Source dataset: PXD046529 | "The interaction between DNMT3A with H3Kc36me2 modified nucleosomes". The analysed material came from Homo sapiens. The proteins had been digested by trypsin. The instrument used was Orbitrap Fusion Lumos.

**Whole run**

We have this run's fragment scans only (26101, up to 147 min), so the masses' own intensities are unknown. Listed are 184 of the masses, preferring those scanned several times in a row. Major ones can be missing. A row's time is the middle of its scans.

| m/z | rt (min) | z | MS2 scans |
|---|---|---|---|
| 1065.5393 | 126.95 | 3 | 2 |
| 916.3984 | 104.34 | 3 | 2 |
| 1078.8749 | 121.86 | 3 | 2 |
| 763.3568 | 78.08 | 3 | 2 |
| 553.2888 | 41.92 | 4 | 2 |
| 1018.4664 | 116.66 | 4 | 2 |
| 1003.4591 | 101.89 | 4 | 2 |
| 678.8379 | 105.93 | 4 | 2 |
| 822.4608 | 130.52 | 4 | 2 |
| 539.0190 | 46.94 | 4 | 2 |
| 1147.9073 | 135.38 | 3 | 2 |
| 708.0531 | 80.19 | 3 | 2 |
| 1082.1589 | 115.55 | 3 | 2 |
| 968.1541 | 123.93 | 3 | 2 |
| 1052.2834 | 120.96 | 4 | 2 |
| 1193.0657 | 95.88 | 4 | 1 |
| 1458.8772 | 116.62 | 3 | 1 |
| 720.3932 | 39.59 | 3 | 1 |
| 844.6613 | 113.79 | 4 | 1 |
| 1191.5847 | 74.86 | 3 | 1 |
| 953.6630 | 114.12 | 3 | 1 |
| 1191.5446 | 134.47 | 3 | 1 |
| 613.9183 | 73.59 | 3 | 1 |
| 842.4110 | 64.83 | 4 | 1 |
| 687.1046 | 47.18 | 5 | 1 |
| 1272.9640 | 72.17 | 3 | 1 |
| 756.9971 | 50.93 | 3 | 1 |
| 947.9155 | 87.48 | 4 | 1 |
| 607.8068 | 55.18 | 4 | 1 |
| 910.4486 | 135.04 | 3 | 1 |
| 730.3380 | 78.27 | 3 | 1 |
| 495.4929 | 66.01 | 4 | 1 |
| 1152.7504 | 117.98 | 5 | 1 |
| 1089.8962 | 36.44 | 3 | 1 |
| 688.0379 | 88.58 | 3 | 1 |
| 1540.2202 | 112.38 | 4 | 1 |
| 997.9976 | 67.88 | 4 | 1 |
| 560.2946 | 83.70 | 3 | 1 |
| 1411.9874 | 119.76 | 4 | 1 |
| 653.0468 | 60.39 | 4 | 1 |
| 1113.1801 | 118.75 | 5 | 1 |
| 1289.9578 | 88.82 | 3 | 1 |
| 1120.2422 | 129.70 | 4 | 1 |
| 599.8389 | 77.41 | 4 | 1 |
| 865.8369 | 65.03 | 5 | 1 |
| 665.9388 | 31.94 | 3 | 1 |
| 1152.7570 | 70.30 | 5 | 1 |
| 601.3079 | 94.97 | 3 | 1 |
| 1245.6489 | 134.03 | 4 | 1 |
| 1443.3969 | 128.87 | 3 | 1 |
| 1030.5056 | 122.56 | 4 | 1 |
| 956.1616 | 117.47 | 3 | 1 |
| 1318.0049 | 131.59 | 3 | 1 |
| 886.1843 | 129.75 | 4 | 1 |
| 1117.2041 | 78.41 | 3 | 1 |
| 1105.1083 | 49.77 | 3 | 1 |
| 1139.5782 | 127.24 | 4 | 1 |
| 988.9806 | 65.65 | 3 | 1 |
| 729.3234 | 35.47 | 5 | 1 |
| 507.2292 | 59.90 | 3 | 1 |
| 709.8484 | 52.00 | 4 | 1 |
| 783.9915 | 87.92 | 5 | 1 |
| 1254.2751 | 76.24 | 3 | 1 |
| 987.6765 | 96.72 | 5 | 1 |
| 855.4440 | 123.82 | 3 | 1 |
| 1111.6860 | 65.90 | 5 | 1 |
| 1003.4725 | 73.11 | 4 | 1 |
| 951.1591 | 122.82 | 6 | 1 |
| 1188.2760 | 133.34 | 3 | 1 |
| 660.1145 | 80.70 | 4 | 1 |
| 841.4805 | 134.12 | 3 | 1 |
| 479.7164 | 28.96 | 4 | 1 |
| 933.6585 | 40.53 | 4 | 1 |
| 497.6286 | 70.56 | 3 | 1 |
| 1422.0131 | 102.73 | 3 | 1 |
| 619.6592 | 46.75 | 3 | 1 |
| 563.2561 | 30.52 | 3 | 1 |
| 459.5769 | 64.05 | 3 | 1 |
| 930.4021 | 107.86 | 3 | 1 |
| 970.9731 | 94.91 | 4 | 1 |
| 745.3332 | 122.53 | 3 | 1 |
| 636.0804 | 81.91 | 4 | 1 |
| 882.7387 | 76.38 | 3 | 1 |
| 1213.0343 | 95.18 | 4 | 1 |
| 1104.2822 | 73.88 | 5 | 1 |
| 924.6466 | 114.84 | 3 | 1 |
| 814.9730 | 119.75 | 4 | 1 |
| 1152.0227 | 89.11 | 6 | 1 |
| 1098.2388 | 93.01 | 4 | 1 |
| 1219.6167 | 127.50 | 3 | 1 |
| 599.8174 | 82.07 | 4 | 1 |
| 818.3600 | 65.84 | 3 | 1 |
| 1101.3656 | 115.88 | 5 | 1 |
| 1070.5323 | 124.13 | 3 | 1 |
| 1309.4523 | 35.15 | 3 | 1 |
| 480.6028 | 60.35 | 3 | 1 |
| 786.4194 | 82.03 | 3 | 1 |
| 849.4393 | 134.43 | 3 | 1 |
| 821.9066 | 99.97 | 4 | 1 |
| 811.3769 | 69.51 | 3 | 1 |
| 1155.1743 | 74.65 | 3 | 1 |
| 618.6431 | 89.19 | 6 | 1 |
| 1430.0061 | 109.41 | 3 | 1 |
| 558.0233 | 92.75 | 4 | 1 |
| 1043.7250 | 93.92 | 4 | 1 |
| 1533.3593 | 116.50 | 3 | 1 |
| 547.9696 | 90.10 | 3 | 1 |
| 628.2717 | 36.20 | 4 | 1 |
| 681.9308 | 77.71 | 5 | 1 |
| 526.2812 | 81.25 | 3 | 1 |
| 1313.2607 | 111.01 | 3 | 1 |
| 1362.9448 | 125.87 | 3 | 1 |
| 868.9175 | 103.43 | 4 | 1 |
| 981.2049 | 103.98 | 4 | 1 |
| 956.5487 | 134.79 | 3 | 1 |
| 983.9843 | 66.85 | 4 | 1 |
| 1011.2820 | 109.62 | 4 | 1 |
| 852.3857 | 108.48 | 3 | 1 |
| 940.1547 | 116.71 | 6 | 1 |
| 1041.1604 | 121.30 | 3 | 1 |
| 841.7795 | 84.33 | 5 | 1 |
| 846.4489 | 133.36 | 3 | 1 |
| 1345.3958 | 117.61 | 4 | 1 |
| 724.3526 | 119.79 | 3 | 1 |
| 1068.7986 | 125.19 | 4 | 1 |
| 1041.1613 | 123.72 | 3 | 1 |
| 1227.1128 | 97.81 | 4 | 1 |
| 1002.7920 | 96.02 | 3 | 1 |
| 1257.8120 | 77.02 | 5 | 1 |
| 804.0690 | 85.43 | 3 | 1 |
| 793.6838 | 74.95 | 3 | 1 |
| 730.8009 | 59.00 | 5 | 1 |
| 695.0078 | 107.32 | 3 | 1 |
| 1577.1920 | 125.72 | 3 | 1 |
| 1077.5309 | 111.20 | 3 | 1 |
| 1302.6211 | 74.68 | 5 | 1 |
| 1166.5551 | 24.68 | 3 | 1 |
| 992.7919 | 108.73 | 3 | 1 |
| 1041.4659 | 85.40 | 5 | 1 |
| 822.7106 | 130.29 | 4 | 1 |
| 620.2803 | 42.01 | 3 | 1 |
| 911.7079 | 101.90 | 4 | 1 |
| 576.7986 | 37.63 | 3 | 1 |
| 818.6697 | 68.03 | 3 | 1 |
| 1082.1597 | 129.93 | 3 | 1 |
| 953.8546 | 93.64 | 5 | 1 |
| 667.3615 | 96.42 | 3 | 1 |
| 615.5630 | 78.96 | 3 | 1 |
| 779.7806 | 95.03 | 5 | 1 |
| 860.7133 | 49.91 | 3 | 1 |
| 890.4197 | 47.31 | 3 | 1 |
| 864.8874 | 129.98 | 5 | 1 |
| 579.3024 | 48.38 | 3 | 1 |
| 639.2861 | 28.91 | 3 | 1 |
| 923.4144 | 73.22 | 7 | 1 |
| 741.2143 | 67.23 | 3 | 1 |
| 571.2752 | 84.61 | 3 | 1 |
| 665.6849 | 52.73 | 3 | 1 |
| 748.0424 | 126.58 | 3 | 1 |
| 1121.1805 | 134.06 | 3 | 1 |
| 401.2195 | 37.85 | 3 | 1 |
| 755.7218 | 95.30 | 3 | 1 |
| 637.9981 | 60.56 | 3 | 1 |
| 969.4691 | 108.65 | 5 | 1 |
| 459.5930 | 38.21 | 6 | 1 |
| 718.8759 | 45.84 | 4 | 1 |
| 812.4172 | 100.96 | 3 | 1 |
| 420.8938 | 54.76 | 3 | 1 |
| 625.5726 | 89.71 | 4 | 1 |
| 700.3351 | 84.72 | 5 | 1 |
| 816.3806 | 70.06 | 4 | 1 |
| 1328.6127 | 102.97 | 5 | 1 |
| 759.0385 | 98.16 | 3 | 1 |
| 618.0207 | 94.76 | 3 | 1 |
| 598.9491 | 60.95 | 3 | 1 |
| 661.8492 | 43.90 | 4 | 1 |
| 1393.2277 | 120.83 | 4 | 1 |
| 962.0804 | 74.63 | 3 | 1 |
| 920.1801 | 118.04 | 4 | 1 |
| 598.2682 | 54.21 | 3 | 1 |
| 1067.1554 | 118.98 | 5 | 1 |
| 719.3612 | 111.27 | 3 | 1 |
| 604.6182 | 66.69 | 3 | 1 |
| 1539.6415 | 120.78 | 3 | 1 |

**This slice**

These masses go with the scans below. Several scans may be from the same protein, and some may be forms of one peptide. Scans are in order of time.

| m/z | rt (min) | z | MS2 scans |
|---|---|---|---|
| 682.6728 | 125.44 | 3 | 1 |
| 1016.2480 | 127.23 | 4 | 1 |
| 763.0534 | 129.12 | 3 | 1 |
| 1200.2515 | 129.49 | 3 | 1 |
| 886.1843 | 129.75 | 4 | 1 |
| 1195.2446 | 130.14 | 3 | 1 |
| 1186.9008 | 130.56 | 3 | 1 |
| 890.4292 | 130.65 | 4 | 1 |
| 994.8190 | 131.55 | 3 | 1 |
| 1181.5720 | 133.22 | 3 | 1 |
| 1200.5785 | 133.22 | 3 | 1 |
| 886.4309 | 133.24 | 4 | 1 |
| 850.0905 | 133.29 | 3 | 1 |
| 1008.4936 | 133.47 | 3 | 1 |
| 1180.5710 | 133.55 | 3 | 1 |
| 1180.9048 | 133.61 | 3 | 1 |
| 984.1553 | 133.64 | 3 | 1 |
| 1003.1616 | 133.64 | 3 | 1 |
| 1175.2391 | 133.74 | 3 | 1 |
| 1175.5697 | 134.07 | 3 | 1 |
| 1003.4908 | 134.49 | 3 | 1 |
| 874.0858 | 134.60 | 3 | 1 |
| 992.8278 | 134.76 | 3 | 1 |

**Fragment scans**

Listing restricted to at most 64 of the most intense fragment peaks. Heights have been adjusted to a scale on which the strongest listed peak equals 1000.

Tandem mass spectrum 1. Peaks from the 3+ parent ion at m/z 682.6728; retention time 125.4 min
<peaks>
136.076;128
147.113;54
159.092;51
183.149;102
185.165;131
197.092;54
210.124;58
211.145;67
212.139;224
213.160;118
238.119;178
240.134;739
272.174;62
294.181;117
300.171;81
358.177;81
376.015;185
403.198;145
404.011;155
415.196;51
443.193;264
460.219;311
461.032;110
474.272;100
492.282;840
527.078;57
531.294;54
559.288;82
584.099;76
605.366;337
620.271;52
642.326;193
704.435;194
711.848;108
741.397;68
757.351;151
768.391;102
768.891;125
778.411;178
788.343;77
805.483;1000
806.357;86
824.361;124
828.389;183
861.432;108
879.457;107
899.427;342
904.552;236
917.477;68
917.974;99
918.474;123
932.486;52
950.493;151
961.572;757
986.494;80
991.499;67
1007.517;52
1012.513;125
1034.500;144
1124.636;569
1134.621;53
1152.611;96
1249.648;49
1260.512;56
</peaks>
Matched peaks: 899.427 = y(9), 642.326 = y(6), 828.389 = y(8), 757.351 = y(7), 1034.500 = b(8), 136.076 = imm. Y, 1012.513 = y(10), 824.361 = b(6), 294.181 = y(2), 806.357 = b(6)-H2O, 147.113 = y(1), 620.271 = b(5)-H2O, 159.092 = imm. W
Proposed peptides:
1. EPYFTWPLIAADGGYAFK, 0.90
From: Maltose/maltodextrin-binding periplasmic protein (malE, P0AEX9, Escherichia coli)

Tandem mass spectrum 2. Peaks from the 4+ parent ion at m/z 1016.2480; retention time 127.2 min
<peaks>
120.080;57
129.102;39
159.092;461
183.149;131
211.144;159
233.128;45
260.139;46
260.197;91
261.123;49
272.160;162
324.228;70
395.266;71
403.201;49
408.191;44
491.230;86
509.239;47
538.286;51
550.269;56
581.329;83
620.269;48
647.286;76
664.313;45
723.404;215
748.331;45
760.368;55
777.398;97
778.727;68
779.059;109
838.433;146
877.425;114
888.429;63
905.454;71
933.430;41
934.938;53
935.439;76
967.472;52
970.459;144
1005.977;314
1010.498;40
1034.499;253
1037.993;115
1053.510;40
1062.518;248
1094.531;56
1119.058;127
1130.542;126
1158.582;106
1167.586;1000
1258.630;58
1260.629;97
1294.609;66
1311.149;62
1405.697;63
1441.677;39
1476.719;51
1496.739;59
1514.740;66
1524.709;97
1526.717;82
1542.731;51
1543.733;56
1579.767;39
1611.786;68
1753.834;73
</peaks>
Matched peaks: 1167.586 = y(21)^2, 159.092 = imm. W, 1005.977 = y(18)^2, 1034.499 = b(9), 1062.518 = y(19)^2, 723.404 = y(6), 272.160 = b(3), 211.144 = PL internal, 838.433 = y(7), 970.459 = y(17)^2, 183.149 = PL-CO internal, 1119.058 = y(20)^2, 1130.542 = y(9), 877.425 = y(15)^2, 779.059 = y(21)^3 iso1, 1158.582 = y(21)-H2O^2, 1260.629 = y(22)^2, 777.398 = b(7), 1524.709 = b(13)-H2O, 260.197 = y(2), 581.329 = PLIAAD internal, 647.286 = b(6)-NH3, 935.439 = y(16)^2 iso1, 1753.834 = y(15), 905.454 = b(8), 395.266 = PLIA internal, 324.228 = PLI internal, 778.727 = y(21)^3, 1514.740 = y(26)^2, 1294.609 = b(11), 1405.697 = y(11), 888.429 = b(8)-NH3, 1311.149 = y(23)^2, 1258.630 = y(10), 120.080 = imm. F, 550.269 = b(5), 1543.733 = b(13) iso1, 760.368 = b(7)-NH3, 934.938 = y(16)^2, 967.472 = y(8), 1542.731 = b(13), 538.286 = y(4), 261.123 = PY internal, 403.201 = b(4), 509.239 = PYFT internal, 664.313 = b(6), 233.128 = PY-CO internal, 408.191 = PYF internal, 1053.510 = y(19)-H2O^2, 129.102 = y(1)-H2O, 1441.677 = b(12)
Proposed peptides:
1. SALMFNLQEPYFTWPLIAADGGYAFKYEN[+0.9840]GKYDIK, 0.99
From: Maltose/maltodextrin-binding periplasmic protein (malE, P0AEX9, Escherichia coli)

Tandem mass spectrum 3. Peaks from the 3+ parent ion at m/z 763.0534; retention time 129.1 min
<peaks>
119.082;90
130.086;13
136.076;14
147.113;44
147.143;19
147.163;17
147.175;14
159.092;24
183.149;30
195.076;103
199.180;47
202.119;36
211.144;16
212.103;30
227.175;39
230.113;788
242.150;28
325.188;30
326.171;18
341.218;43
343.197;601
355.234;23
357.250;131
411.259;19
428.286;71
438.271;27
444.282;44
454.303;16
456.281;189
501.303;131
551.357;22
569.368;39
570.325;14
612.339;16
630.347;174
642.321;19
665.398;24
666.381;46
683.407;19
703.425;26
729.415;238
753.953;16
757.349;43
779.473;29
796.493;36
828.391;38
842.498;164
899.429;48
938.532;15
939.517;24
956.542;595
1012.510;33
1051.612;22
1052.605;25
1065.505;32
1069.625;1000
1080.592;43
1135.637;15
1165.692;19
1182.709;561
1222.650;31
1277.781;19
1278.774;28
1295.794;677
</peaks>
Compared with scan 1, the neutral mass is about 241.14 Da heavier. The peaks in common include that scan's y(1), y(6), y(7), y(8), y(9) and y(10). Shifted by that mass: scan 1's b(6) to 1065.505 (b(8) here).
Matched peaks: 343.197 = a(3), 899.429 = y(9), 147.113 = y(1), 757.349 = y(7), 828.391 = y(8), 1012.510 = y(10), 1065.505 = b(8), 1222.650 = y(12), 242.150 = b(2), 159.092 = imm. W, 642.321 = y(6), 136.076 = imm. Y, 130.086 = y(1)-NH3
Proposed peptides:
1. LQEPYFTWPLIAADGGYAFK, 0.90
From: Maltose/maltodextrin-binding periplasmic protein (malE, P0AEX9, Escherichia coli)

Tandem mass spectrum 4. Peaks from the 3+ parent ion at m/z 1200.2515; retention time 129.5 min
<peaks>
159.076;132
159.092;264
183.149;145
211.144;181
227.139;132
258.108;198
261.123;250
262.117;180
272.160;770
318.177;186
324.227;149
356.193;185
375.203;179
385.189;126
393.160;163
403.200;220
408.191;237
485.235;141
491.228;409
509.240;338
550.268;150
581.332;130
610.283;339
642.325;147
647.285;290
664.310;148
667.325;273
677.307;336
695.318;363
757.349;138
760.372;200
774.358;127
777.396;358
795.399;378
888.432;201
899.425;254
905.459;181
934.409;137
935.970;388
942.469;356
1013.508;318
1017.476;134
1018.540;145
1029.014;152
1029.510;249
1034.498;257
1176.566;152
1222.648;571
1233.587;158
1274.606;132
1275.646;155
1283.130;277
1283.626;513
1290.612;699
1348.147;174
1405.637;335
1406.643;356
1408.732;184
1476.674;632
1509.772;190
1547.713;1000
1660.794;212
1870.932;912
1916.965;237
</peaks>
Against scan 2, this peptide measures about 463.23 Da lighter. Recurring here: that scan's b(3), b(4), b(5), b(6), b(7), b(8) and b(9). Moved by the same mass, divided by the ion's charge: scan 2's y(10) to 795.399 (y(6) here), y(11) to 942.469 (y(7) here), y(15) to 1290.612 (y(11) here), y(18)^2 to 774.358 (y(14)^2 here), y(21)^2 to 935.970 (y(17)^2 here).
Matched peaks: 1547.713 = y(14), 1870.932 = y(17), 272.160 = b(3), 1290.612 = y(11), 1476.674 = y(13), 1283.626 = y(22)^2 iso1, 935.970 = y(17)^2, 795.399 = y(6), 695.318 = PYFTW internal, 777.396 = b(7), 942.469 = y(7), 1406.643 = y(12) iso1, 610.283 = y(5), 509.240 = PYFT internal, 1405.637 = y(12), 1013.508 = y(8), 647.285 = b(6)-NH3, 1283.130 = y(22)^2, 159.092 = imm. W, 1034.498 = b(9), 261.123 = PY internal, 1029.510 = y(18)^2 iso1, 408.191 = PYF internal, 403.200 = b(4), 1660.794 = y(15), 888.432 = b(8)-NH3, 760.372 = b(7)-NH3, 258.108 = QE internal, 318.177 = y(3), 356.193 = NLQ internal, 905.459 = b(8), 211.144 = PL internal, 262.117 = FN internal, 375.203 = a(4), 393.160 = MFN internal, 1233.587 = y(10), 1176.566 = y(9), 1029.014 = y(18)^2, 550.268 = b(5), 324.227 = PLI internal, 664.310 = b(6), 183.149 = PL-CO internal, 485.235 = NLQE internal, 1017.476 = b(9)-NH3, 159.076 = b(2), 1274.606 = y(22)-NH3^2, 581.332 = PLIAAD internal, 774.358 = y(14)^2, 385.189 = b(4)-H2O
Proposed peptides:
1. SALMFNLQEPYFTWPLIAADGGYAFK[+57.0215]YENGK, 0.90
From: Maltose/maltodextrin-binding periplasmic protein (malE, P0AEX9, Escherichia coli)

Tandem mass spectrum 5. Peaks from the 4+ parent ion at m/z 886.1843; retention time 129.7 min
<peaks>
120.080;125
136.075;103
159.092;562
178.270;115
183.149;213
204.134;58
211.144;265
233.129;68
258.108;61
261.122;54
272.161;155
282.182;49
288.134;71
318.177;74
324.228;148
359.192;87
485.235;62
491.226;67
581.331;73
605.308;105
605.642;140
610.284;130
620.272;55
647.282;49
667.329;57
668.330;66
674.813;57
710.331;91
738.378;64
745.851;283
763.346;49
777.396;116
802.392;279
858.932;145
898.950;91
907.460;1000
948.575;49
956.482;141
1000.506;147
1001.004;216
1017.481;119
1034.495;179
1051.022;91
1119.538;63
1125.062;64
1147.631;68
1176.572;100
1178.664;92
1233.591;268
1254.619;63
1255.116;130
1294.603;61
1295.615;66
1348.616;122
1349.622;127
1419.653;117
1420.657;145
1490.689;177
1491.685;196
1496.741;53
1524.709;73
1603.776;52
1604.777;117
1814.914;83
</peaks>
Against scan 4, this peptide measures about 57.02 Da lighter. Shared peaks include scan 4's b(3), b(7), b(9), y(3) and y(5). Shifted by that mass: scan 4's y(6) to 738.378, y(8) to 956.482, y(9) to 1119.538, y(10) to 1176.572, y(11) to 1233.591.
Matched peaks: 907.460 = y(17)^2, 159.092 = imm. W, 745.851 = y(14)^2, 802.392 = y(15)^2, 1233.591 = y(11), 211.144 = PL internal, 1001.004 = y(18)^2 iso1, 183.149 = PL-CO internal, 1491.685 = y(14) iso1, 1034.495 = b(9), 1490.689 = y(14), 272.161 = b(3), 324.228 = PLI internal, 1000.506 = y(18)^2, 858.932 = y(16)^2, 1420.657 = y(13) iso1, 956.482 = y(8), 605.642 = y(17)^3 iso1, 610.284 = y(5), 1255.116 = y(22)^2 iso1, 1349.622 = y(12) iso1, 120.080 = imm. F, 1348.616 = y(12), 1419.653 = y(13), 777.396 = b(7), 605.308 = y(17)^3, 136.075 = imm. Y, 1176.572 = y(10), 898.950 = y(17)-NH3^2, 1051.022 = y(19)^2, 710.331 = y(13)^2, 318.177 = y(3), 581.331 = PLIAAD internal, 1524.709 = b(13)-H2O, 288.134 = TW internal, 233.129 = PY-CO internal, 1295.615 = b(11) iso1, 738.378 = y(6), 1119.538 = y(9), 1254.619 = y(22)^2, 485.235 = NLQE internal, 258.108 = QE internal, 1294.603 = b(11), 204.134 = y(2), 667.329 = y(18)^3, 674.813 = y(12)^2, 261.122 = PY internal, 1496.741 = y(26)^2, 1603.776 = y(15), 647.282 = b(6)-NH3
Proposed peptides:
1. SALMFNLQEPYFTWPLIAADGGYAFKYENGK, 0.99
From: Maltose/maltodextrin-binding periplasmic protein (malE, P0AEX9, Escherichia coli)

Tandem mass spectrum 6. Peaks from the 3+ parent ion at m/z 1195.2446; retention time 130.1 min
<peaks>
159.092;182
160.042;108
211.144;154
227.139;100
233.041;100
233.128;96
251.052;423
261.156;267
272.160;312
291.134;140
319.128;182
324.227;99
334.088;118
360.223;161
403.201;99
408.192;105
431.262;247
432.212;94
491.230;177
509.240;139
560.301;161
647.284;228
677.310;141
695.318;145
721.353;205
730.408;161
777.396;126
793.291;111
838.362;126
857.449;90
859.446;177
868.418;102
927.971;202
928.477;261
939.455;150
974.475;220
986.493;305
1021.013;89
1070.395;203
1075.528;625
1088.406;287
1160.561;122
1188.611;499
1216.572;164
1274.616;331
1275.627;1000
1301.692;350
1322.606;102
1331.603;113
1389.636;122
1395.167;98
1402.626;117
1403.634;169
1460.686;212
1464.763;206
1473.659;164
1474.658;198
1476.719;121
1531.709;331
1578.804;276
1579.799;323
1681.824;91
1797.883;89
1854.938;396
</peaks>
Matched peaks: nothing assigned
Proposed peptides: no peptide assigned

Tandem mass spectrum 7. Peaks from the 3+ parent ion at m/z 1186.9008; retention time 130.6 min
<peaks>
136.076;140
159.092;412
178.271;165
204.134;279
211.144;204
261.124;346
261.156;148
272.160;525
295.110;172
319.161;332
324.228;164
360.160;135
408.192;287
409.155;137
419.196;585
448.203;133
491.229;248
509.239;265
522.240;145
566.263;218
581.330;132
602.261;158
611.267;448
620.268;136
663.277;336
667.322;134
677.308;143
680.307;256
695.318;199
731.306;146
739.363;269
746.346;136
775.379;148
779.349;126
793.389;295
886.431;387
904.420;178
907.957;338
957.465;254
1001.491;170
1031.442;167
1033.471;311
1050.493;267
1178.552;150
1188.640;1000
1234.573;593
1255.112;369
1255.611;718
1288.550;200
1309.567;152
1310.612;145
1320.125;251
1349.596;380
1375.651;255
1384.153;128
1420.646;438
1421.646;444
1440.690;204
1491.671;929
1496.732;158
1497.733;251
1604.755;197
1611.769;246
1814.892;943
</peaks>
Matched peaks: 1814.892 = y(17), 1491.671 = y(14), 1255.611 = y(22)^2 iso1, 1234.573 = y(11), 419.196 = b(4), 272.160 = b(3), 611.267 = y(5), 1421.646 = y(13) iso1, 1420.646 = y(13), 159.092 = imm. W, 886.431 = y(7), 1349.596 = y(12), 1255.112 = y(22)^2, 261.124 = PY internal, 907.957 = y(17)^2, 663.277 = b(6)-NH3, 319.161 = y(3), 1033.471 = b(9)-NH3, 793.389 = b(7), 408.192 = LM[+15.9949]F internal, 204.134 = y(2), 739.363 = y(6), 1050.493 = b(9), 509.239 = PYFT internal, 680.307 = b(6), 957.465 = y(8), 1611.769 = b(28)-H2O^2, 566.263 = b(5), 211.144 = PL internal, 695.318 = PYFTW internal, 1604.755 = y(15), 904.420 = b(8)-NH3, 295.110 = M[+15.9949]F internal, 324.228 = PLI internal, 775.379 = b(7)-H2O, 1310.612 = b(11), 522.240 = LM[+15.9949]FN internal, 136.076 = imm. Y, 409.155 = M[+15.9949]FN internal, 746.346 = y(14)^2, 448.203 = y(4), 581.330 = PLIAAD internal
Proposed peptides:
1. SALM[+15.9949]FNLQEPYFTWPLIAADGGYAFKYEN[+0.9840]GK, 0.99
From: Maltose/maltodextrin-binding periplasmic protein (malE, P0AEX9, Escherichia coli)

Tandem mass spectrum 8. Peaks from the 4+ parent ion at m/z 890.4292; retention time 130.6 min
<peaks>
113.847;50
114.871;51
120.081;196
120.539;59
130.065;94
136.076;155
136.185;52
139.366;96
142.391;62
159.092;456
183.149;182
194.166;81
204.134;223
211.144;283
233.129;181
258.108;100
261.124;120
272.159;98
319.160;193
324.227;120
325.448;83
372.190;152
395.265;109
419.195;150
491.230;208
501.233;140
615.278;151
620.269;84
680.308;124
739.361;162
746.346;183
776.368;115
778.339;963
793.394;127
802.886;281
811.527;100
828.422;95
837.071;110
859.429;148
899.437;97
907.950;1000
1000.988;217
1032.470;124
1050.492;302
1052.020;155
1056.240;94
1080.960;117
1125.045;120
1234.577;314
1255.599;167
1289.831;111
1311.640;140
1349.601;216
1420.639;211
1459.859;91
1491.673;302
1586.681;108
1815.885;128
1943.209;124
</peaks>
The same neutral mass as scan 7, at another charge and at about the same time. The peaks in common include that scan's y(3), y(6), y(11), y(12), y(13), y(14), y(14)^2 and y(17)^2.
Matched peaks: 907.950 = y(17)^2, 159.092 = imm. W, 1234.577 = y(11), 1491.673 = y(14), 1050.492 = b(9), 211.144 = PL internal, 802.886 = y(15)^2, 204.134 = y(2), 1000.988 = y(18)^2, 1349.601 = y(12), 1420.639 = y(13), 120.081 = imm. F, 319.160 = y(3), 746.346 = y(14)^2, 183.149 = PL-CO internal, 233.129 = PY-CO internal, 739.361 = y(6), 136.076 = imm. Y, 419.195 = b(4), 859.429 = y(16)^2, 793.394 = b(7), 1032.470 = b(9)-H2O, 680.308 = b(6), 324.227 = PLI internal, 1125.045 = y(20)^2, 261.124 = PY internal, 776.368 = b(7)-NH3, 837.071 = y(22)^3, 395.265 = PLIA internal, 258.108 = QE internal, 272.159 = b(3), 899.437 = y(17)-NH3^2
Proposed peptides:
1. SALM[+15.9949]FNLQEPYFTWPLIAADGGYAFKYEN[+0.9840]GK, 0.99
From: Maltose/maltodextrin-binding periplasmic protein (malE, P0AEX9, Escherichia coli)

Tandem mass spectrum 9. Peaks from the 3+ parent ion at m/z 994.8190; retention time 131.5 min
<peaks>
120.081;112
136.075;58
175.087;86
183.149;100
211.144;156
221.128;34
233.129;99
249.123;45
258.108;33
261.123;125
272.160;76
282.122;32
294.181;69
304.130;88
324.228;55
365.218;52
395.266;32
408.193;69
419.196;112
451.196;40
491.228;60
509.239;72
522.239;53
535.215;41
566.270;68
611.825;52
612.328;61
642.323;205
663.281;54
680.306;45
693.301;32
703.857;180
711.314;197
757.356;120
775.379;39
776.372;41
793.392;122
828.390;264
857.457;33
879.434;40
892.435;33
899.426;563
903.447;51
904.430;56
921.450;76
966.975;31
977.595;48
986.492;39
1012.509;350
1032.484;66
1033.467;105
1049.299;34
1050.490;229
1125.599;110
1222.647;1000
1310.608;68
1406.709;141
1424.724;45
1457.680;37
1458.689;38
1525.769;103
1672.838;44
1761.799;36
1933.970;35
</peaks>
Compared with scan 7, the neutral mass is about 576.25 Da lighter. Shared peaks include scan 7's b(3), b(4), b(5), b(6), b(7), b(9) and b(11). Moved by the same mass, divided by the ion's charge: that scan's y(22)^2 to 966.975 (y(17)^2 here).
Matched peaks: 1222.647 = y(12), 899.426 = y(9), 1012.509 = y(10), 828.390 = y(8), 1050.490 = b(9), 642.323 = y(6), 711.314 = PYFTW[+15.9949] internal, 703.857 = y(13)-H2O^2, 211.144 = PL internal, 1406.709 = y(13)-H2O, 261.123 = PY internal, 793.392 = b(7), 757.356 = y(7), 419.196 = b(4), 120.081 = imm. F, 1125.599 = y(11), 1033.467 = b(9)-NH3, 1525.769 = y(14), 183.149 = PL-CO internal, 233.129 = PY-CO internal, 304.130 = TW[+15.9949] internal, 921.450 = b(8), 272.160 = b(3), 509.239 = PYFT internal, 408.193 = LM[+15.9949]F internal, 294.181 = y(2), 1310.608 = b(11), 566.270 = b(5), 1032.484 = b(9)-H2O, 612.328 = y(12)^2 iso1, 136.075 = imm. Y, 904.430 = b(8)-NH3, 324.228 = PLI internal, 663.281 = b(6)-NH3, 522.239 = LM[+15.9949]FN internal, 365.218 = y(3), 611.825 = y(12)^2, 903.447 = b(8)-H2O, 680.306 = b(6), 1424.724 = y(13), 249.123 = FT internal, 1672.838 = y(15), 776.372 = b(7)-NH3, 451.196 = FTW[+15.9949] internal, 775.379 = b(7)-H2O, 986.492 = b(9)-CH4SO, 1458.689 = b(12) iso1, 1457.680 = b(12), 221.128 = FT-CO internal, 258.108 = QE internal, 857.457 = b(8)-CH4SO, 395.266 = PLIA internal, 966.975 = y(17)^2
Proposed peptides:
1. SALM[+15.9949]FNLQEPYFTW[+15.9949]PLIAADGGYAFK, 0.90
From: Maltose/maltodextrin-binding periplasmic protein (malE, P0AEX9, Escherichia coli)

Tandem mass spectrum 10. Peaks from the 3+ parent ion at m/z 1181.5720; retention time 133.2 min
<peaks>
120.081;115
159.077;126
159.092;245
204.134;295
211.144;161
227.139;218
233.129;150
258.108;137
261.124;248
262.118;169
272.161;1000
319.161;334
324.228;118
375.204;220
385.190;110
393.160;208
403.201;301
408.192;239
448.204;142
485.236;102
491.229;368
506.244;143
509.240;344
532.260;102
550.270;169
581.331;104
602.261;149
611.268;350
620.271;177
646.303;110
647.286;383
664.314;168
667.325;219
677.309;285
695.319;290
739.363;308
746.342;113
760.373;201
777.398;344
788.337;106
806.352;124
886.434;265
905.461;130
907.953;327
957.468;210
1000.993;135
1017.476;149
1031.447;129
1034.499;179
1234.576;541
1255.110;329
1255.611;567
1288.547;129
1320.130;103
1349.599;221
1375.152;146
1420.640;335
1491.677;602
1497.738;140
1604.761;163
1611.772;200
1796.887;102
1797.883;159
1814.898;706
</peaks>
Compared with scan 5, the neutral mass is about 0.99 Da heavier. Recurring here: that scan's b(3), b(7), b(9) and y(2). Shifted by that mass: scan 5's y(3) to 319.161, y(5) to 611.268, y(6) to 739.363, y(8) to 957.468, y(11) to 1234.576.
Matched peaks: 272.161 = b(3), 1814.898 = y(17), 1491.677 = y(14), 1255.611 = y(22)^2 iso1, 1234.576 = y(11), 647.286 = b(6)-NH3, 611.268 = y(5), 777.398 = b(7), 509.240 = PYFT internal, 1420.640 = y(13), 319.161 = y(3), 1255.110 = y(22)^2, 907.953 = y(17)^2, 739.363 = y(6), 403.201 = b(4), 204.134 = y(2), 695.319 = PYFTW internal, 886.434 = y(7), 261.124 = PY internal, 159.092 = imm. W, 408.192 = PYF internal, 1349.599 = y(12), 375.204 = a(4), 957.468 = y(8), 393.160 = MFN internal, 760.373 = b(7)-NH3, 1034.499 = b(9), 550.270 = b(5), 262.118 = FN internal, 664.314 = b(6), 1604.761 = y(15), 211.144 = PL internal, 1797.883 = y(17)-NH3, 233.129 = PY-CO internal, 1017.476 = b(9)-NH3, 1375.152 = y(24)-NH3^2, 506.244 = LMFN internal, 448.204 = y(4), 258.108 = QE internal, 1000.993 = y(18)^2, 905.461 = b(8), 159.077 = b(2), 324.228 = PLI internal, 120.081 = imm. F, 746.342 = y(14)^2, 646.303 = b(6)-H2O, 385.190 = b(4)-H2O, 581.331 = PLIAAD internal, 532.260 = b(5)-H2O, 1796.887 = y(17)-H2O, 485.236 = NLQE internal
Proposed peptides:
1. SALMFNLQEPYFTWPLIAADGGYAFKYEN[+0.9840]GK, 0.99
From: Maltose/maltodextrin-binding periplasmic protein (malE, P0AEX9, Escherichia coli)

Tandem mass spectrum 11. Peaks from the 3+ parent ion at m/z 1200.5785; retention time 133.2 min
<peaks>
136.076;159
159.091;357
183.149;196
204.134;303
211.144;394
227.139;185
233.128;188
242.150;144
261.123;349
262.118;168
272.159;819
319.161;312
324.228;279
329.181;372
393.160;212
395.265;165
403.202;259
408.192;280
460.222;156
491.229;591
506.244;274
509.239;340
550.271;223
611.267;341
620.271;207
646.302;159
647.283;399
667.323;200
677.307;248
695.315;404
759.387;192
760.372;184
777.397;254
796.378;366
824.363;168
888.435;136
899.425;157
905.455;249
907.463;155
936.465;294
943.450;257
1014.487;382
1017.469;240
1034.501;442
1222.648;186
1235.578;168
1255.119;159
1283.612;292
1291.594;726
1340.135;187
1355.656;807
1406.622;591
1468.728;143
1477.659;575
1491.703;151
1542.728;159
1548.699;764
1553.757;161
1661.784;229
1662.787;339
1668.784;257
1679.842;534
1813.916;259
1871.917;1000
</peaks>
Compared with scan 4, this peptide measures about 0.98 Da heavier. Recurring here: scan 4's b(3), b(4), b(5), b(7), b(8) and b(9). Moved by the same mass: that scan's y(6) to 796.378, y(7) to 943.450, y(8) to 1014.487, y(11) to 1291.594, y(12) to 1406.622.
Matched peaks: 1871.917 = y(17), 272.159 = b(3), 1548.699 = y(14), 1291.594 = y(11), 1406.622 = y(12), 1477.659 = y(13), 1034.501 = b(9), 695.315 = PYFTW internal, 647.283 = b(6)-NH3, 211.144 = PL internal, 1014.487 = y(8), 796.378 = y(6), 159.091 = imm. W, 261.123 = PY internal, 509.239 = PYFT internal, 1662.787 = y(15) iso1, 204.134 = y(2), 936.465 = y(17)^2, 1283.612 = y(22)^2, 408.192 = PYF internal, 324.228 = PLI internal, 506.244 = LMFN internal, 403.202 = b(4), 943.450 = y(7), 777.397 = b(7), 905.455 = b(8), 1017.469 = b(9)-NH3, 1661.784 = y(15), 550.271 = b(5), 393.160 = MFN internal, 183.149 = PL-CO internal, 759.387 = b(7)-H2O, 233.128 = PY-CO internal, 760.372 = b(7)-NH3, 262.118 = FN internal, 395.265 = PLIA internal, 646.302 = y(11)^2, 136.076 = imm. Y, 1542.728 = b(13), 242.150 = LQ internal, 1468.728 = y(25)^2, 888.435 = b(8)-NH3
Proposed peptides:
1. SALMFNLQEPYFTWPLIAADGGYAFK[+58.0055]YENGK, 0.70
From: Maltose/maltodextrin-binding periplasmic protein (malE, P0AEX9, Escherichia coli), if the peptide is right

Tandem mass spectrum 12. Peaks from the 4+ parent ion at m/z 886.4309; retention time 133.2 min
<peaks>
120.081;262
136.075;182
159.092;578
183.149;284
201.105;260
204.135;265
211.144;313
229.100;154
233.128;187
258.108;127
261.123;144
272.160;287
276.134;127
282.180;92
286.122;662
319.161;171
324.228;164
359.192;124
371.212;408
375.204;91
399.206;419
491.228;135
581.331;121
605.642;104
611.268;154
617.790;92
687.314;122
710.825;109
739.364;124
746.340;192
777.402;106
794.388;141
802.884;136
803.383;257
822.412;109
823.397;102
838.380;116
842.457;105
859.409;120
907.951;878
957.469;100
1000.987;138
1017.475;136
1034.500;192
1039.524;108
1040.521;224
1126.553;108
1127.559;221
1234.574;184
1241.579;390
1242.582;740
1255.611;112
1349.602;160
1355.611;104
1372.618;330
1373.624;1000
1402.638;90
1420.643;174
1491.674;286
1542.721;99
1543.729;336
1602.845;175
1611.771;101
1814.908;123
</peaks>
Same neutral mass as scan 10, at another charge and at about the same time. Recurring here: scan 10's y(11), y(12), y(13), y(14), y(14)^2, y(17), y(17)^2 and y(18)^2.
Matched peaks: 907.951 = y(17)^2, 159.092 = imm. W, 272.160 = b(3), 1491.674 = y(14), 204.135 = y(2), 120.081 = imm. F, 803.383 = y(15)^2 iso1, 746.340 = y(14)^2, 1034.500 = b(9), 1234.574 = y(11), 136.075 = imm. Y, 1420.643 = y(13), 319.161 = y(3), 324.228 = PLI internal, 1349.602 = y(12), 611.268 = y(5), 1000.987 = y(18)^2, 802.884 = y(15)^2, 1017.475 = b(9)-NH3, 258.108 = AAD internal, 739.364 = y(6), 1814.908 = y(17), 581.331 = PLIAAD internal, 710.825 = y(13)^2, 777.402 = b(7), 605.642 = y(17)^3, 957.469 = y(8), 1542.721 = b(13), 617.790 = y(11)^2, 375.204 = FNL internal, 1402.638 = y(13)-H2O
Proposed peptides:
1. SALMFNLQEPYFTWPLIAADGGYAFKYEN[+0.9840]GK, 0.99
From: Maltose/maltodextrin-binding periplasmic protein (malE, P0AEX9, Escherichia coli)

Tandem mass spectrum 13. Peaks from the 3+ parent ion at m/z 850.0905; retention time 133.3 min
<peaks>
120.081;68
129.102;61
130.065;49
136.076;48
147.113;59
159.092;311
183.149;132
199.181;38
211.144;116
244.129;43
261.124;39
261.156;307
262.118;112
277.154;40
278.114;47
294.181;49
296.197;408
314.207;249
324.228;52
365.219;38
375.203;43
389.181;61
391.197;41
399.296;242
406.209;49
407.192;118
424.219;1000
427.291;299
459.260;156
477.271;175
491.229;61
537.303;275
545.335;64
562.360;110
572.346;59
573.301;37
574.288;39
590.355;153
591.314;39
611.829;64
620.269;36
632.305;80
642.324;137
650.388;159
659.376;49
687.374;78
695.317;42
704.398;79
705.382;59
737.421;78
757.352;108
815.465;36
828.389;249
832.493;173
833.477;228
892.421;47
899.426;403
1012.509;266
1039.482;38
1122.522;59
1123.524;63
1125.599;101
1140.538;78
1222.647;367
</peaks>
Compared with scan 3, this peptide measures about 261.11 Da heavier. Recurring here: scan 3's y(1), y(6), y(7), y(8), y(9), y(10) and y(12).
Matched peaks: 899.426 = y(9), 1222.647 = y(12), 159.092 = imm. W, 1012.509 = y(10), 828.389 = y(8), 642.324 = y(6), 262.118 = b(2), 757.352 = y(7), 1125.599 = y(11), 632.305 = b(5), 1140.538 = b(9), 120.081 = imm. F, 611.829 = y(12)^2, 1123.524 = b(9)-H2O iso1, 129.102 = y(1)-H2O, 1122.522 = b(9)-H2O, 147.113 = y(1), 324.228 = PLI internal, 294.181 = y(2), 136.076 = imm. Y, 278.114 = GGY internal, 892.421 = b(7), 375.203 = b(3), 695.317 = PYFTW internal, 277.154 = y(2)-NH3, 1039.482 = b(8), 365.219 = y(3)
Proposed peptides:
1. FNLQEPYFTWPLIAADGGYAFK, 0.99
From: Maltose/maltodextrin-binding periplasmic protein (malE, P0AEX9, Escherichia coli)

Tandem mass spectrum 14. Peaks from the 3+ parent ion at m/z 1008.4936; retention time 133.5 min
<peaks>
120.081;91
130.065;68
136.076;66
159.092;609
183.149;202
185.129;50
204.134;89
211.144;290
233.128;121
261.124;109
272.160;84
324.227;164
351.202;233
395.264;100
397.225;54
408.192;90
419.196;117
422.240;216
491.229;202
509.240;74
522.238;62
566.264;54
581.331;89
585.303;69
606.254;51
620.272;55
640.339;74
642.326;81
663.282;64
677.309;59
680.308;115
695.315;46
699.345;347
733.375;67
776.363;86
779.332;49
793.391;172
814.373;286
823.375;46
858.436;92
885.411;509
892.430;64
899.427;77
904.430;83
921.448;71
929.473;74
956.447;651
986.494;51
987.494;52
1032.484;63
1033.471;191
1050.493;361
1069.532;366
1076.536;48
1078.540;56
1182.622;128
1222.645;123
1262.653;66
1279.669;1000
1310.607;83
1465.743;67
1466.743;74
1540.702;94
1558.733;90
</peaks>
Matched peaks: nothing assigned
Proposed peptides: unassigned

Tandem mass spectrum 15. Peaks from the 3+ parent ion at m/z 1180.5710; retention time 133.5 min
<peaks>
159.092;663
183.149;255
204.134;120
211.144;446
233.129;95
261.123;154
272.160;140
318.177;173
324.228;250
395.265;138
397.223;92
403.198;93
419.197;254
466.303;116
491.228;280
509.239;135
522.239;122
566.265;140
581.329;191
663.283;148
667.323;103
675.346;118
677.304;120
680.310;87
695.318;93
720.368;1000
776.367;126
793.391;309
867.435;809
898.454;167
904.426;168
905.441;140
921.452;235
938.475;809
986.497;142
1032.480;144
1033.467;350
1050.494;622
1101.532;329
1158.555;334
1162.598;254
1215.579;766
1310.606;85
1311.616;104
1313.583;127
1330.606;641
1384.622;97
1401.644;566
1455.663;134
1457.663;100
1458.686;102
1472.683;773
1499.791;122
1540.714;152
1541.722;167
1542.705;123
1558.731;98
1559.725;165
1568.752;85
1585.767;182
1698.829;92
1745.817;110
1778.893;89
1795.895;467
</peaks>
Matched peaks: nothing assigned
Proposed peptides: no reliable match

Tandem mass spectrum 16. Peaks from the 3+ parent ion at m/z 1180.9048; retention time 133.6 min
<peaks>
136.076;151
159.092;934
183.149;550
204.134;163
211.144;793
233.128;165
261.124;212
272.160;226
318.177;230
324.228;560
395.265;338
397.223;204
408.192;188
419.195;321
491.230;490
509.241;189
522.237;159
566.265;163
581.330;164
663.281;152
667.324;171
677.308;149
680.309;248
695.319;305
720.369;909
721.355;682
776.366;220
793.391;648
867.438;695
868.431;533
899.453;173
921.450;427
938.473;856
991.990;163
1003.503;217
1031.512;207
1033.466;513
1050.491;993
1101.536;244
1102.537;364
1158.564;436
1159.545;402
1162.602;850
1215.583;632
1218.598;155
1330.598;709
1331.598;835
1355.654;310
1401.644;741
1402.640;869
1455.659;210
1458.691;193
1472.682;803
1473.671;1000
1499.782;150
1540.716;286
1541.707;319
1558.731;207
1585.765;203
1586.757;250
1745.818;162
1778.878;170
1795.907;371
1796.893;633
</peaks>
Matched peaks: nothing assigned
Proposed peptides: not identified

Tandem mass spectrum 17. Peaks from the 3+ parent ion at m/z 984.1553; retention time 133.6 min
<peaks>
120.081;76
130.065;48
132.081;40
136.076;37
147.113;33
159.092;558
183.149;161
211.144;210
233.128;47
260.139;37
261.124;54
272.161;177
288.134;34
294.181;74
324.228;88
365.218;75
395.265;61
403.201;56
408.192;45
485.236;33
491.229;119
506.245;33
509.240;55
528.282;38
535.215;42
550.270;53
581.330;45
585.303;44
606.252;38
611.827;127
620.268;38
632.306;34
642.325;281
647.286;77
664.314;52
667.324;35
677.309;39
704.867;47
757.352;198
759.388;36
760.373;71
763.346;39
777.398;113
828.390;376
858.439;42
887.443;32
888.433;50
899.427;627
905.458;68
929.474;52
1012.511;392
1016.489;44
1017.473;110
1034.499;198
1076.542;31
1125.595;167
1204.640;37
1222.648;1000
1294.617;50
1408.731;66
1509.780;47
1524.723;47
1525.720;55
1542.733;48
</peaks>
Against scan 9, this peptide measures about 31.99 Da lighter. The peaks in common include that scan's y(6), y(7), y(8), y(9), y(10), y(11), y(12) and y(12)^2.
Matched peaks: 1222.648 = y(12), 899.427 = y(9), 159.092 = imm. W, 1012.511 = y(10), 828.390 = y(8), 642.325 = y(6), 211.144 = PL internal, 1034.499 = b(9), 757.352 = y(7), 272.161 = b(3), 1125.595 = y(11), 183.149 = PL-CO internal, 611.827 = y(12)^2, 777.398 = b(7), 1017.473 = b(9)-NH3, 324.228 = PLI internal, 647.286 = b(6)-NH3, 120.081 = imm. F, 365.218 = y(3), 294.181 = y(2), 760.373 = b(7)-NH3, 905.458 = b(8), 1408.731 = y(13), 395.265 = PLIA internal, 403.201 = b(4), 509.240 = PYFT internal, 1525.720 = b(13)-H2O iso1, 261.124 = PY internal, 550.270 = b(5), 664.314 = b(6), 1294.617 = b(11), 888.433 = b(8)-NH3, 1542.733 = b(13), 704.867 = y(13)^2, 1509.780 = y(14), 1524.723 = b(13)-H2O, 233.128 = PY-CO internal, 581.330 = PLIAAD internal, 408.192 = PYF internal, 1016.489 = b(9)-H2O, 585.303 = y(5), 528.282 = y(4), 1204.640 = y(12)-H2O, 136.076 = imm. Y, 260.139 = TW-CO internal, 759.388 = b(7)-H2O, 288.134 = TW internal, 506.245 = LMFN internal, 147.113 = y(1), 485.236 = NLQE internal, 887.443 = b(8)-H2O
Proposed peptides:
1. SALMFNLQEPYFTWPLIAADGGYAFK, 0.99
From: Maltose/maltodextrin-binding periplasmic protein (malE, P0AEX9, Escherichia coli)

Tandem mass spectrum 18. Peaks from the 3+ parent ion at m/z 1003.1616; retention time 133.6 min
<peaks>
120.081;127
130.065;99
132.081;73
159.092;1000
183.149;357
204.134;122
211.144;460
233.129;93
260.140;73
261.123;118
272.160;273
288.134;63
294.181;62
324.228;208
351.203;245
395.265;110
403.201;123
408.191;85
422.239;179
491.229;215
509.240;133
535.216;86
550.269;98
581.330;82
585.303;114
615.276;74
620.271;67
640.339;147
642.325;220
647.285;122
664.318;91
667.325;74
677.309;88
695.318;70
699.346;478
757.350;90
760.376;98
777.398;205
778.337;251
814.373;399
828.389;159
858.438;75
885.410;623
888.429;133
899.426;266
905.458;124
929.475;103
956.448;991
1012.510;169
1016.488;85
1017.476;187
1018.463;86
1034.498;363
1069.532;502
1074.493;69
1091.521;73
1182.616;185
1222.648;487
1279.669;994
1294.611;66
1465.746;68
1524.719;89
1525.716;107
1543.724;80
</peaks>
Matched peaks: nothing assigned
Proposed peptides: unknown

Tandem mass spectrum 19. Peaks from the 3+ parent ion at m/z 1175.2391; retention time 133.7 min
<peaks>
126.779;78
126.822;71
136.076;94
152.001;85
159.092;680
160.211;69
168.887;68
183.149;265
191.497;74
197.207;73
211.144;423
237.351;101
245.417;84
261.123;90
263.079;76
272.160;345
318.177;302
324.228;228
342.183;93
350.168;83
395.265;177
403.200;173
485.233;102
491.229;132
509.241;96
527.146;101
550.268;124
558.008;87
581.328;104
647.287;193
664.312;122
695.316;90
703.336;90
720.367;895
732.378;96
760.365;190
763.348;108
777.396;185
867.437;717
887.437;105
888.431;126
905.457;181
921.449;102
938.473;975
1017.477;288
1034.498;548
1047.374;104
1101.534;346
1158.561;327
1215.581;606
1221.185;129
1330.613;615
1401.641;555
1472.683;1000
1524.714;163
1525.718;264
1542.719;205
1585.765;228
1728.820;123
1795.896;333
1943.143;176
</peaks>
Matched peaks: nothing assigned
Proposed peptides: unidentified

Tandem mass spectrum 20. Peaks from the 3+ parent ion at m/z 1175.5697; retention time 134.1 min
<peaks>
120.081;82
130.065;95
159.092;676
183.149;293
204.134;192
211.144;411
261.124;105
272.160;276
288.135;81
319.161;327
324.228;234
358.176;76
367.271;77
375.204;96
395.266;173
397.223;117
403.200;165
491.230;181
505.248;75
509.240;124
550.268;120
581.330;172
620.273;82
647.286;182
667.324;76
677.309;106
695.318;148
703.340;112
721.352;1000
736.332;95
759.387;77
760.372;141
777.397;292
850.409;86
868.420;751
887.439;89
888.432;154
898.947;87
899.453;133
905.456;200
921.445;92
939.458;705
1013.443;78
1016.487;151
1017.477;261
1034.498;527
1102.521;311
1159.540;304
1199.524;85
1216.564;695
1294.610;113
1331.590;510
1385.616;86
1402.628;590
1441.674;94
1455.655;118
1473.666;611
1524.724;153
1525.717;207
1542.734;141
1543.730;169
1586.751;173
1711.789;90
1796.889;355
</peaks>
Matched peaks: nothing assigned
Proposed peptides: unknown

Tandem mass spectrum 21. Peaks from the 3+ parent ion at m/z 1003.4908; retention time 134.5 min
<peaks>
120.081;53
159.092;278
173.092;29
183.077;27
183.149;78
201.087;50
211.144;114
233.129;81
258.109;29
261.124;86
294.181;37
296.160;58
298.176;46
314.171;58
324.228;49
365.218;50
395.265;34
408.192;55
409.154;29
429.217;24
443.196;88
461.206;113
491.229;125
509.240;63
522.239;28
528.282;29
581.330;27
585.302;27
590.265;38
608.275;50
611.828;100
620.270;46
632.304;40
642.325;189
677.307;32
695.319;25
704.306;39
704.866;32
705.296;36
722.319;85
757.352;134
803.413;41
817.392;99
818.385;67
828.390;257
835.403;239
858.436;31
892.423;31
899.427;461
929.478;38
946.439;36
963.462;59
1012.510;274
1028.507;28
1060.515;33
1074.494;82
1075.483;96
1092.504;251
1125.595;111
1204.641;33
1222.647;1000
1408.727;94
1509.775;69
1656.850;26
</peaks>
Relative to scan 9, the neutral mass is about 26.02 Da heavier. Recurring here: scan 9's y(6), y(7), y(8), y(9), y(10), y(11), y(12) and y(12)^2.
Matched peaks: 1222.647 = y(12), 899.427 = y(9), 159.092 = imm. W, 1012.510 = y(10), 828.390 = y(8), 1092.504 = b(9), 835.403 = b(7), 642.325 = y(6), 757.352 = y(7), 211.144 = PL internal, 461.206 = b(4), 1125.595 = y(11), 611.828 = y(12)^2, 817.392 = b(7)-H2O, 1075.483 = b(9)-NH3, 1408.727 = y(13), 443.196 = b(4)-H2O, 261.124 = PY internal, 722.319 = b(6), 1074.494 = b(9)-H2O, 233.129 = PY-CO internal, 183.149 = PL-CO internal, 1509.775 = y(14), 509.240 = PYFT internal, 963.462 = b(8), 296.160 = b(3)-H2O, 314.171 = b(3), 408.192 = PYF internal, 120.081 = imm. F, 201.087 = b(2), 365.218 = y(3), 608.275 = b(5), 324.228 = PLI internal, 704.306 = b(6)-H2O, 590.265 = b(5)-H2O, 294.181 = y(2), 946.439 = b(8)-NH3, 705.296 = b(6)-NH3, 395.265 = PLIA internal, 1204.641 = y(12)-H2O, 704.866 = y(13)^2, 409.154 = M[+15.9949]FN internal, 528.282 = y(4), 258.109 = QE internal, 173.092 = a(2), 522.239 = LM[+15.9949]FN internal, 1028.507 = b(9)-CH4SO, 183.077 = b(2)-H2O, 585.302 = y(5), 581.330 = PLIAAD internal, 1656.850 = y(15), 695.319 = PYFTW internal
Proposed peptides:
1. [+42.0106]-SALM[+15.9949]FNLQEPYFTWPLIAADGGYAFK, 0.70
From: Maltose/maltodextrin-binding periplasmic protein (malE, P0AEX9, Escherichia coli), if the peptide is right

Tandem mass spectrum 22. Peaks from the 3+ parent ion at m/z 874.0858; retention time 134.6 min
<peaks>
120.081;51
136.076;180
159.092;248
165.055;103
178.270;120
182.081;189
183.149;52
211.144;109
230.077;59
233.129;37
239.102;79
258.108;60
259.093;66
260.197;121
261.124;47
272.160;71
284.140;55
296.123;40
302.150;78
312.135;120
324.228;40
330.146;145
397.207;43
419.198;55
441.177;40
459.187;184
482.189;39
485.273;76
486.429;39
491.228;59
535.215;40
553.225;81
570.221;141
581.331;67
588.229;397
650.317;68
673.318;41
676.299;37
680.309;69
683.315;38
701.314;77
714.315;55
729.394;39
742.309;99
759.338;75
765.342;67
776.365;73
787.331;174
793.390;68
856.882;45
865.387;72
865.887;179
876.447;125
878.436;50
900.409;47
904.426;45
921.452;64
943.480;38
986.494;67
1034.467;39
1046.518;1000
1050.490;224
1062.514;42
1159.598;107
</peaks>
Against scan 9, this peptide measures about 362.20 Da lighter. Shared peaks include scan 9's b(3), b(4), b(6), b(7), b(8) and b(9). Moved by the same mass: scan 9's y(13) to 1062.514 (y(10) here).
Matched peaks: 159.092 = imm. W, 1050.490 = b(9), 182.081 = y(1), 136.076 = imm. Y, 876.447 = y(9), 553.225 = y(6), 239.102 = y(2), 776.365 = b(7)-NH3, 272.160 = b(3), 680.309 = b(6), 793.390 = b(7), 581.331 = PLIAAD internal, 986.494 = b(9)-CH4SO, 921.452 = b(8), 258.108 = AAD internal, 230.077 = DGG internal, 419.198 = b(4), 120.081 = imm. F, 904.426 = b(8)-NH3, 1062.514 = y(10), 324.228 = PLI internal, 296.123 = y(3), 535.215 = y(6)-H2O, 482.189 = y(5), 729.394 = b(7)-CH4SO
Proposed peptides:
1. SALM[+15.9949]FNLQEPYFTWPLIAADGGY, 0.99
From: Maltose/maltodextrin-binding periplasmic protein (malE, P0AEX9, Escherichia coli)

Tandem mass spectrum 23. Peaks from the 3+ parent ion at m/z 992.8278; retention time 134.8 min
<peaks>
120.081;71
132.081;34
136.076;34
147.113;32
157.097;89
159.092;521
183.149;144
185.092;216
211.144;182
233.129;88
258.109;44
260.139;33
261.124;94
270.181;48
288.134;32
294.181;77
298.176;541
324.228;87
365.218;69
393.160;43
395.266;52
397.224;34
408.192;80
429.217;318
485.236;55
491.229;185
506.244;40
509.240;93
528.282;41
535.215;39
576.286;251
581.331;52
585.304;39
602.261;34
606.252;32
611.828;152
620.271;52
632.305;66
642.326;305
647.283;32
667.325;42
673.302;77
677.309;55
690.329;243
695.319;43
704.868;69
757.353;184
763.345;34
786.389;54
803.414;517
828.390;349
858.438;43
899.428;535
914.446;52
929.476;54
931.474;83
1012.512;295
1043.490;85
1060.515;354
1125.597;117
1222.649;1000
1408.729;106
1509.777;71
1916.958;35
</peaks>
Relative to scan 17, the neutral mass is about 26.02 Da heavier. Shared peaks include that scan's y(9), y(10), y(11), y(12), y(12)^2, y(13), y(13)^2 and y(14). Moved by the same mass: scan 17's b(3) to 298.176, b(4) to 429.217, b(5) to 576.286, b(6) to 690.329, b(7) to 803.414.
Matched peaks: 1222.649 = y(12), 298.176 = b(3), 899.428 = y(9), 159.092 = imm. W, 803.414 = b(7), 1060.515 = b(9), 828.390 = y(8), 429.217 = b(4), 642.326 = y(6), 1012.512 = y(10), 576.286 = b(5), 690.329 = b(6), 185.092 = b(2), 757.353 = y(7), 211.144 = PL internal, 611.828 = y(12)^2, 183.149 = PL-CO internal, 1125.597 = y(11), 1408.729 = y(13), 261.124 = PY internal, 509.240 = PYFT internal, 157.097 = a(2), 233.129 = PY-CO internal, 324.228 = PLI internal, 1043.490 = b(9)-NH3, 931.474 = b(8), 408.192 = PYF internal, 673.302 = b(6)-NH3, 294.181 = y(2), 120.081 = imm. F, 1509.777 = y(14), 365.218 = y(3), 704.868 = y(13)^2, 485.236 = NLQE internal, 786.389 = b(7)-NH3, 581.331 = PLIAAD internal, 914.446 = b(8)-NH3, 395.266 = PLIA internal, 270.181 = a(3), 258.109 = QE internal, 393.160 = MFN internal, 695.319 = PYFTW internal, 528.282 = y(4), 506.244 = LMFN internal, 585.304 = y(5), 1916.958 = y(17), 397.224 = WPL internal, 136.076 = imm. Y, 260.139 = TW-CO internal, 288.134 = TW internal, 147.113 = y(1)
Proposed peptides:
1. [+26.0157]-SALMFNLQEPYFTWPLIAADGGYAFK, 0.85
From: Maltose/maltodextrin-binding periplasmic protein (malE, P0AEX9, Escherichia coli)

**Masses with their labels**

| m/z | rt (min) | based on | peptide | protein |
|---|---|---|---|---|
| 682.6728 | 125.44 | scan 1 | EPYFTWPLIAADGGYAFK | malE |
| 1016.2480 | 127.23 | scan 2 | SALMFNLQEPYFTWPLIAADGGYAFKYEN[+0.9840]GKYDIK | malE |
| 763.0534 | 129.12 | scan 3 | LQEPYFTWPLIAADGGYAFK | malE |
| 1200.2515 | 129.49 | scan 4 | SALMFNLQEPYFTWPLIAADGGYAFK[+57.0215]YENGK | malE |
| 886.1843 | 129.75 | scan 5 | SALMFNLQEPYFTWPLIAADGGYAFKYENGK | malE |
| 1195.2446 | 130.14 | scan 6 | no label | - |
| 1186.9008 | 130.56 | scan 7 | SALM[+15.9949]FNLQEPYFTWPLIAADGGYAFKYEN[+0.9840]GK | malE |
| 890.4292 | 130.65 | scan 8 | SALM[+15.9949]FNLQEPYFTWPLIAADGGYAFKYEN[+0.9840]GK | malE |
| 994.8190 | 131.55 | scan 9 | SALM[+15.9949]FNLQEPYFTW[+15.9949]PLIAADGGYAFK | malE |
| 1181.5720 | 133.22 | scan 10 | SALMFNLQEPYFTWPLIAADGGYAFKYEN[+0.9840]GK | malE |
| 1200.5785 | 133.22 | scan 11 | SALMFNLQEPYFTWPLIAADGGYAFK[+58.0055]YENGK (uncertain) | malE, if the peptide is right |
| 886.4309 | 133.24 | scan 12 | SALMFNLQEPYFTWPLIAADGGYAFKYEN[+0.9840]GK | malE |
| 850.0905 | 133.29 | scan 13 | FNLQEPYFTWPLIAADGGYAFK | malE |
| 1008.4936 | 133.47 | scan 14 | no label | - |
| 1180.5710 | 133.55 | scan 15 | no label | - |
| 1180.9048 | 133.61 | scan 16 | no label | - |
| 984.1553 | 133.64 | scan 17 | SALMFNLQEPYFTWPLIAADGGYAFK | malE |
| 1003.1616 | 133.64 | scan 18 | no label | - |
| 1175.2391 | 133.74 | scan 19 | no label | - |
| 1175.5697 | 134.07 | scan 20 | no label | - |
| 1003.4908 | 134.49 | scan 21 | [+42.0106]-SALM[+15.9949]FNLQEPYFTWPLIAADGGYAFK (uncertain) | malE, if the peptide is right |
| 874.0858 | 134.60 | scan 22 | SALM[+15.9949]FNLQEPYFTWPLIAADGGY | malE |
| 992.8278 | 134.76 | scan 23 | [+26.0157]-SALMFNLQEPYFTWPLIAADGGYAFK | malE |

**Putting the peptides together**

- Scans 1, 2, 3, 4, 5, 7, 8, 9, 10, 12, 13, 17, 22 and 23: 7 peptides of Maltose/maltodextrin-binding periplasmic protein (malE, P0AEX9, Escherichia coli). These scans cover residues 171-205 of its 396 residues. Scans 11 and 21 may belong here too.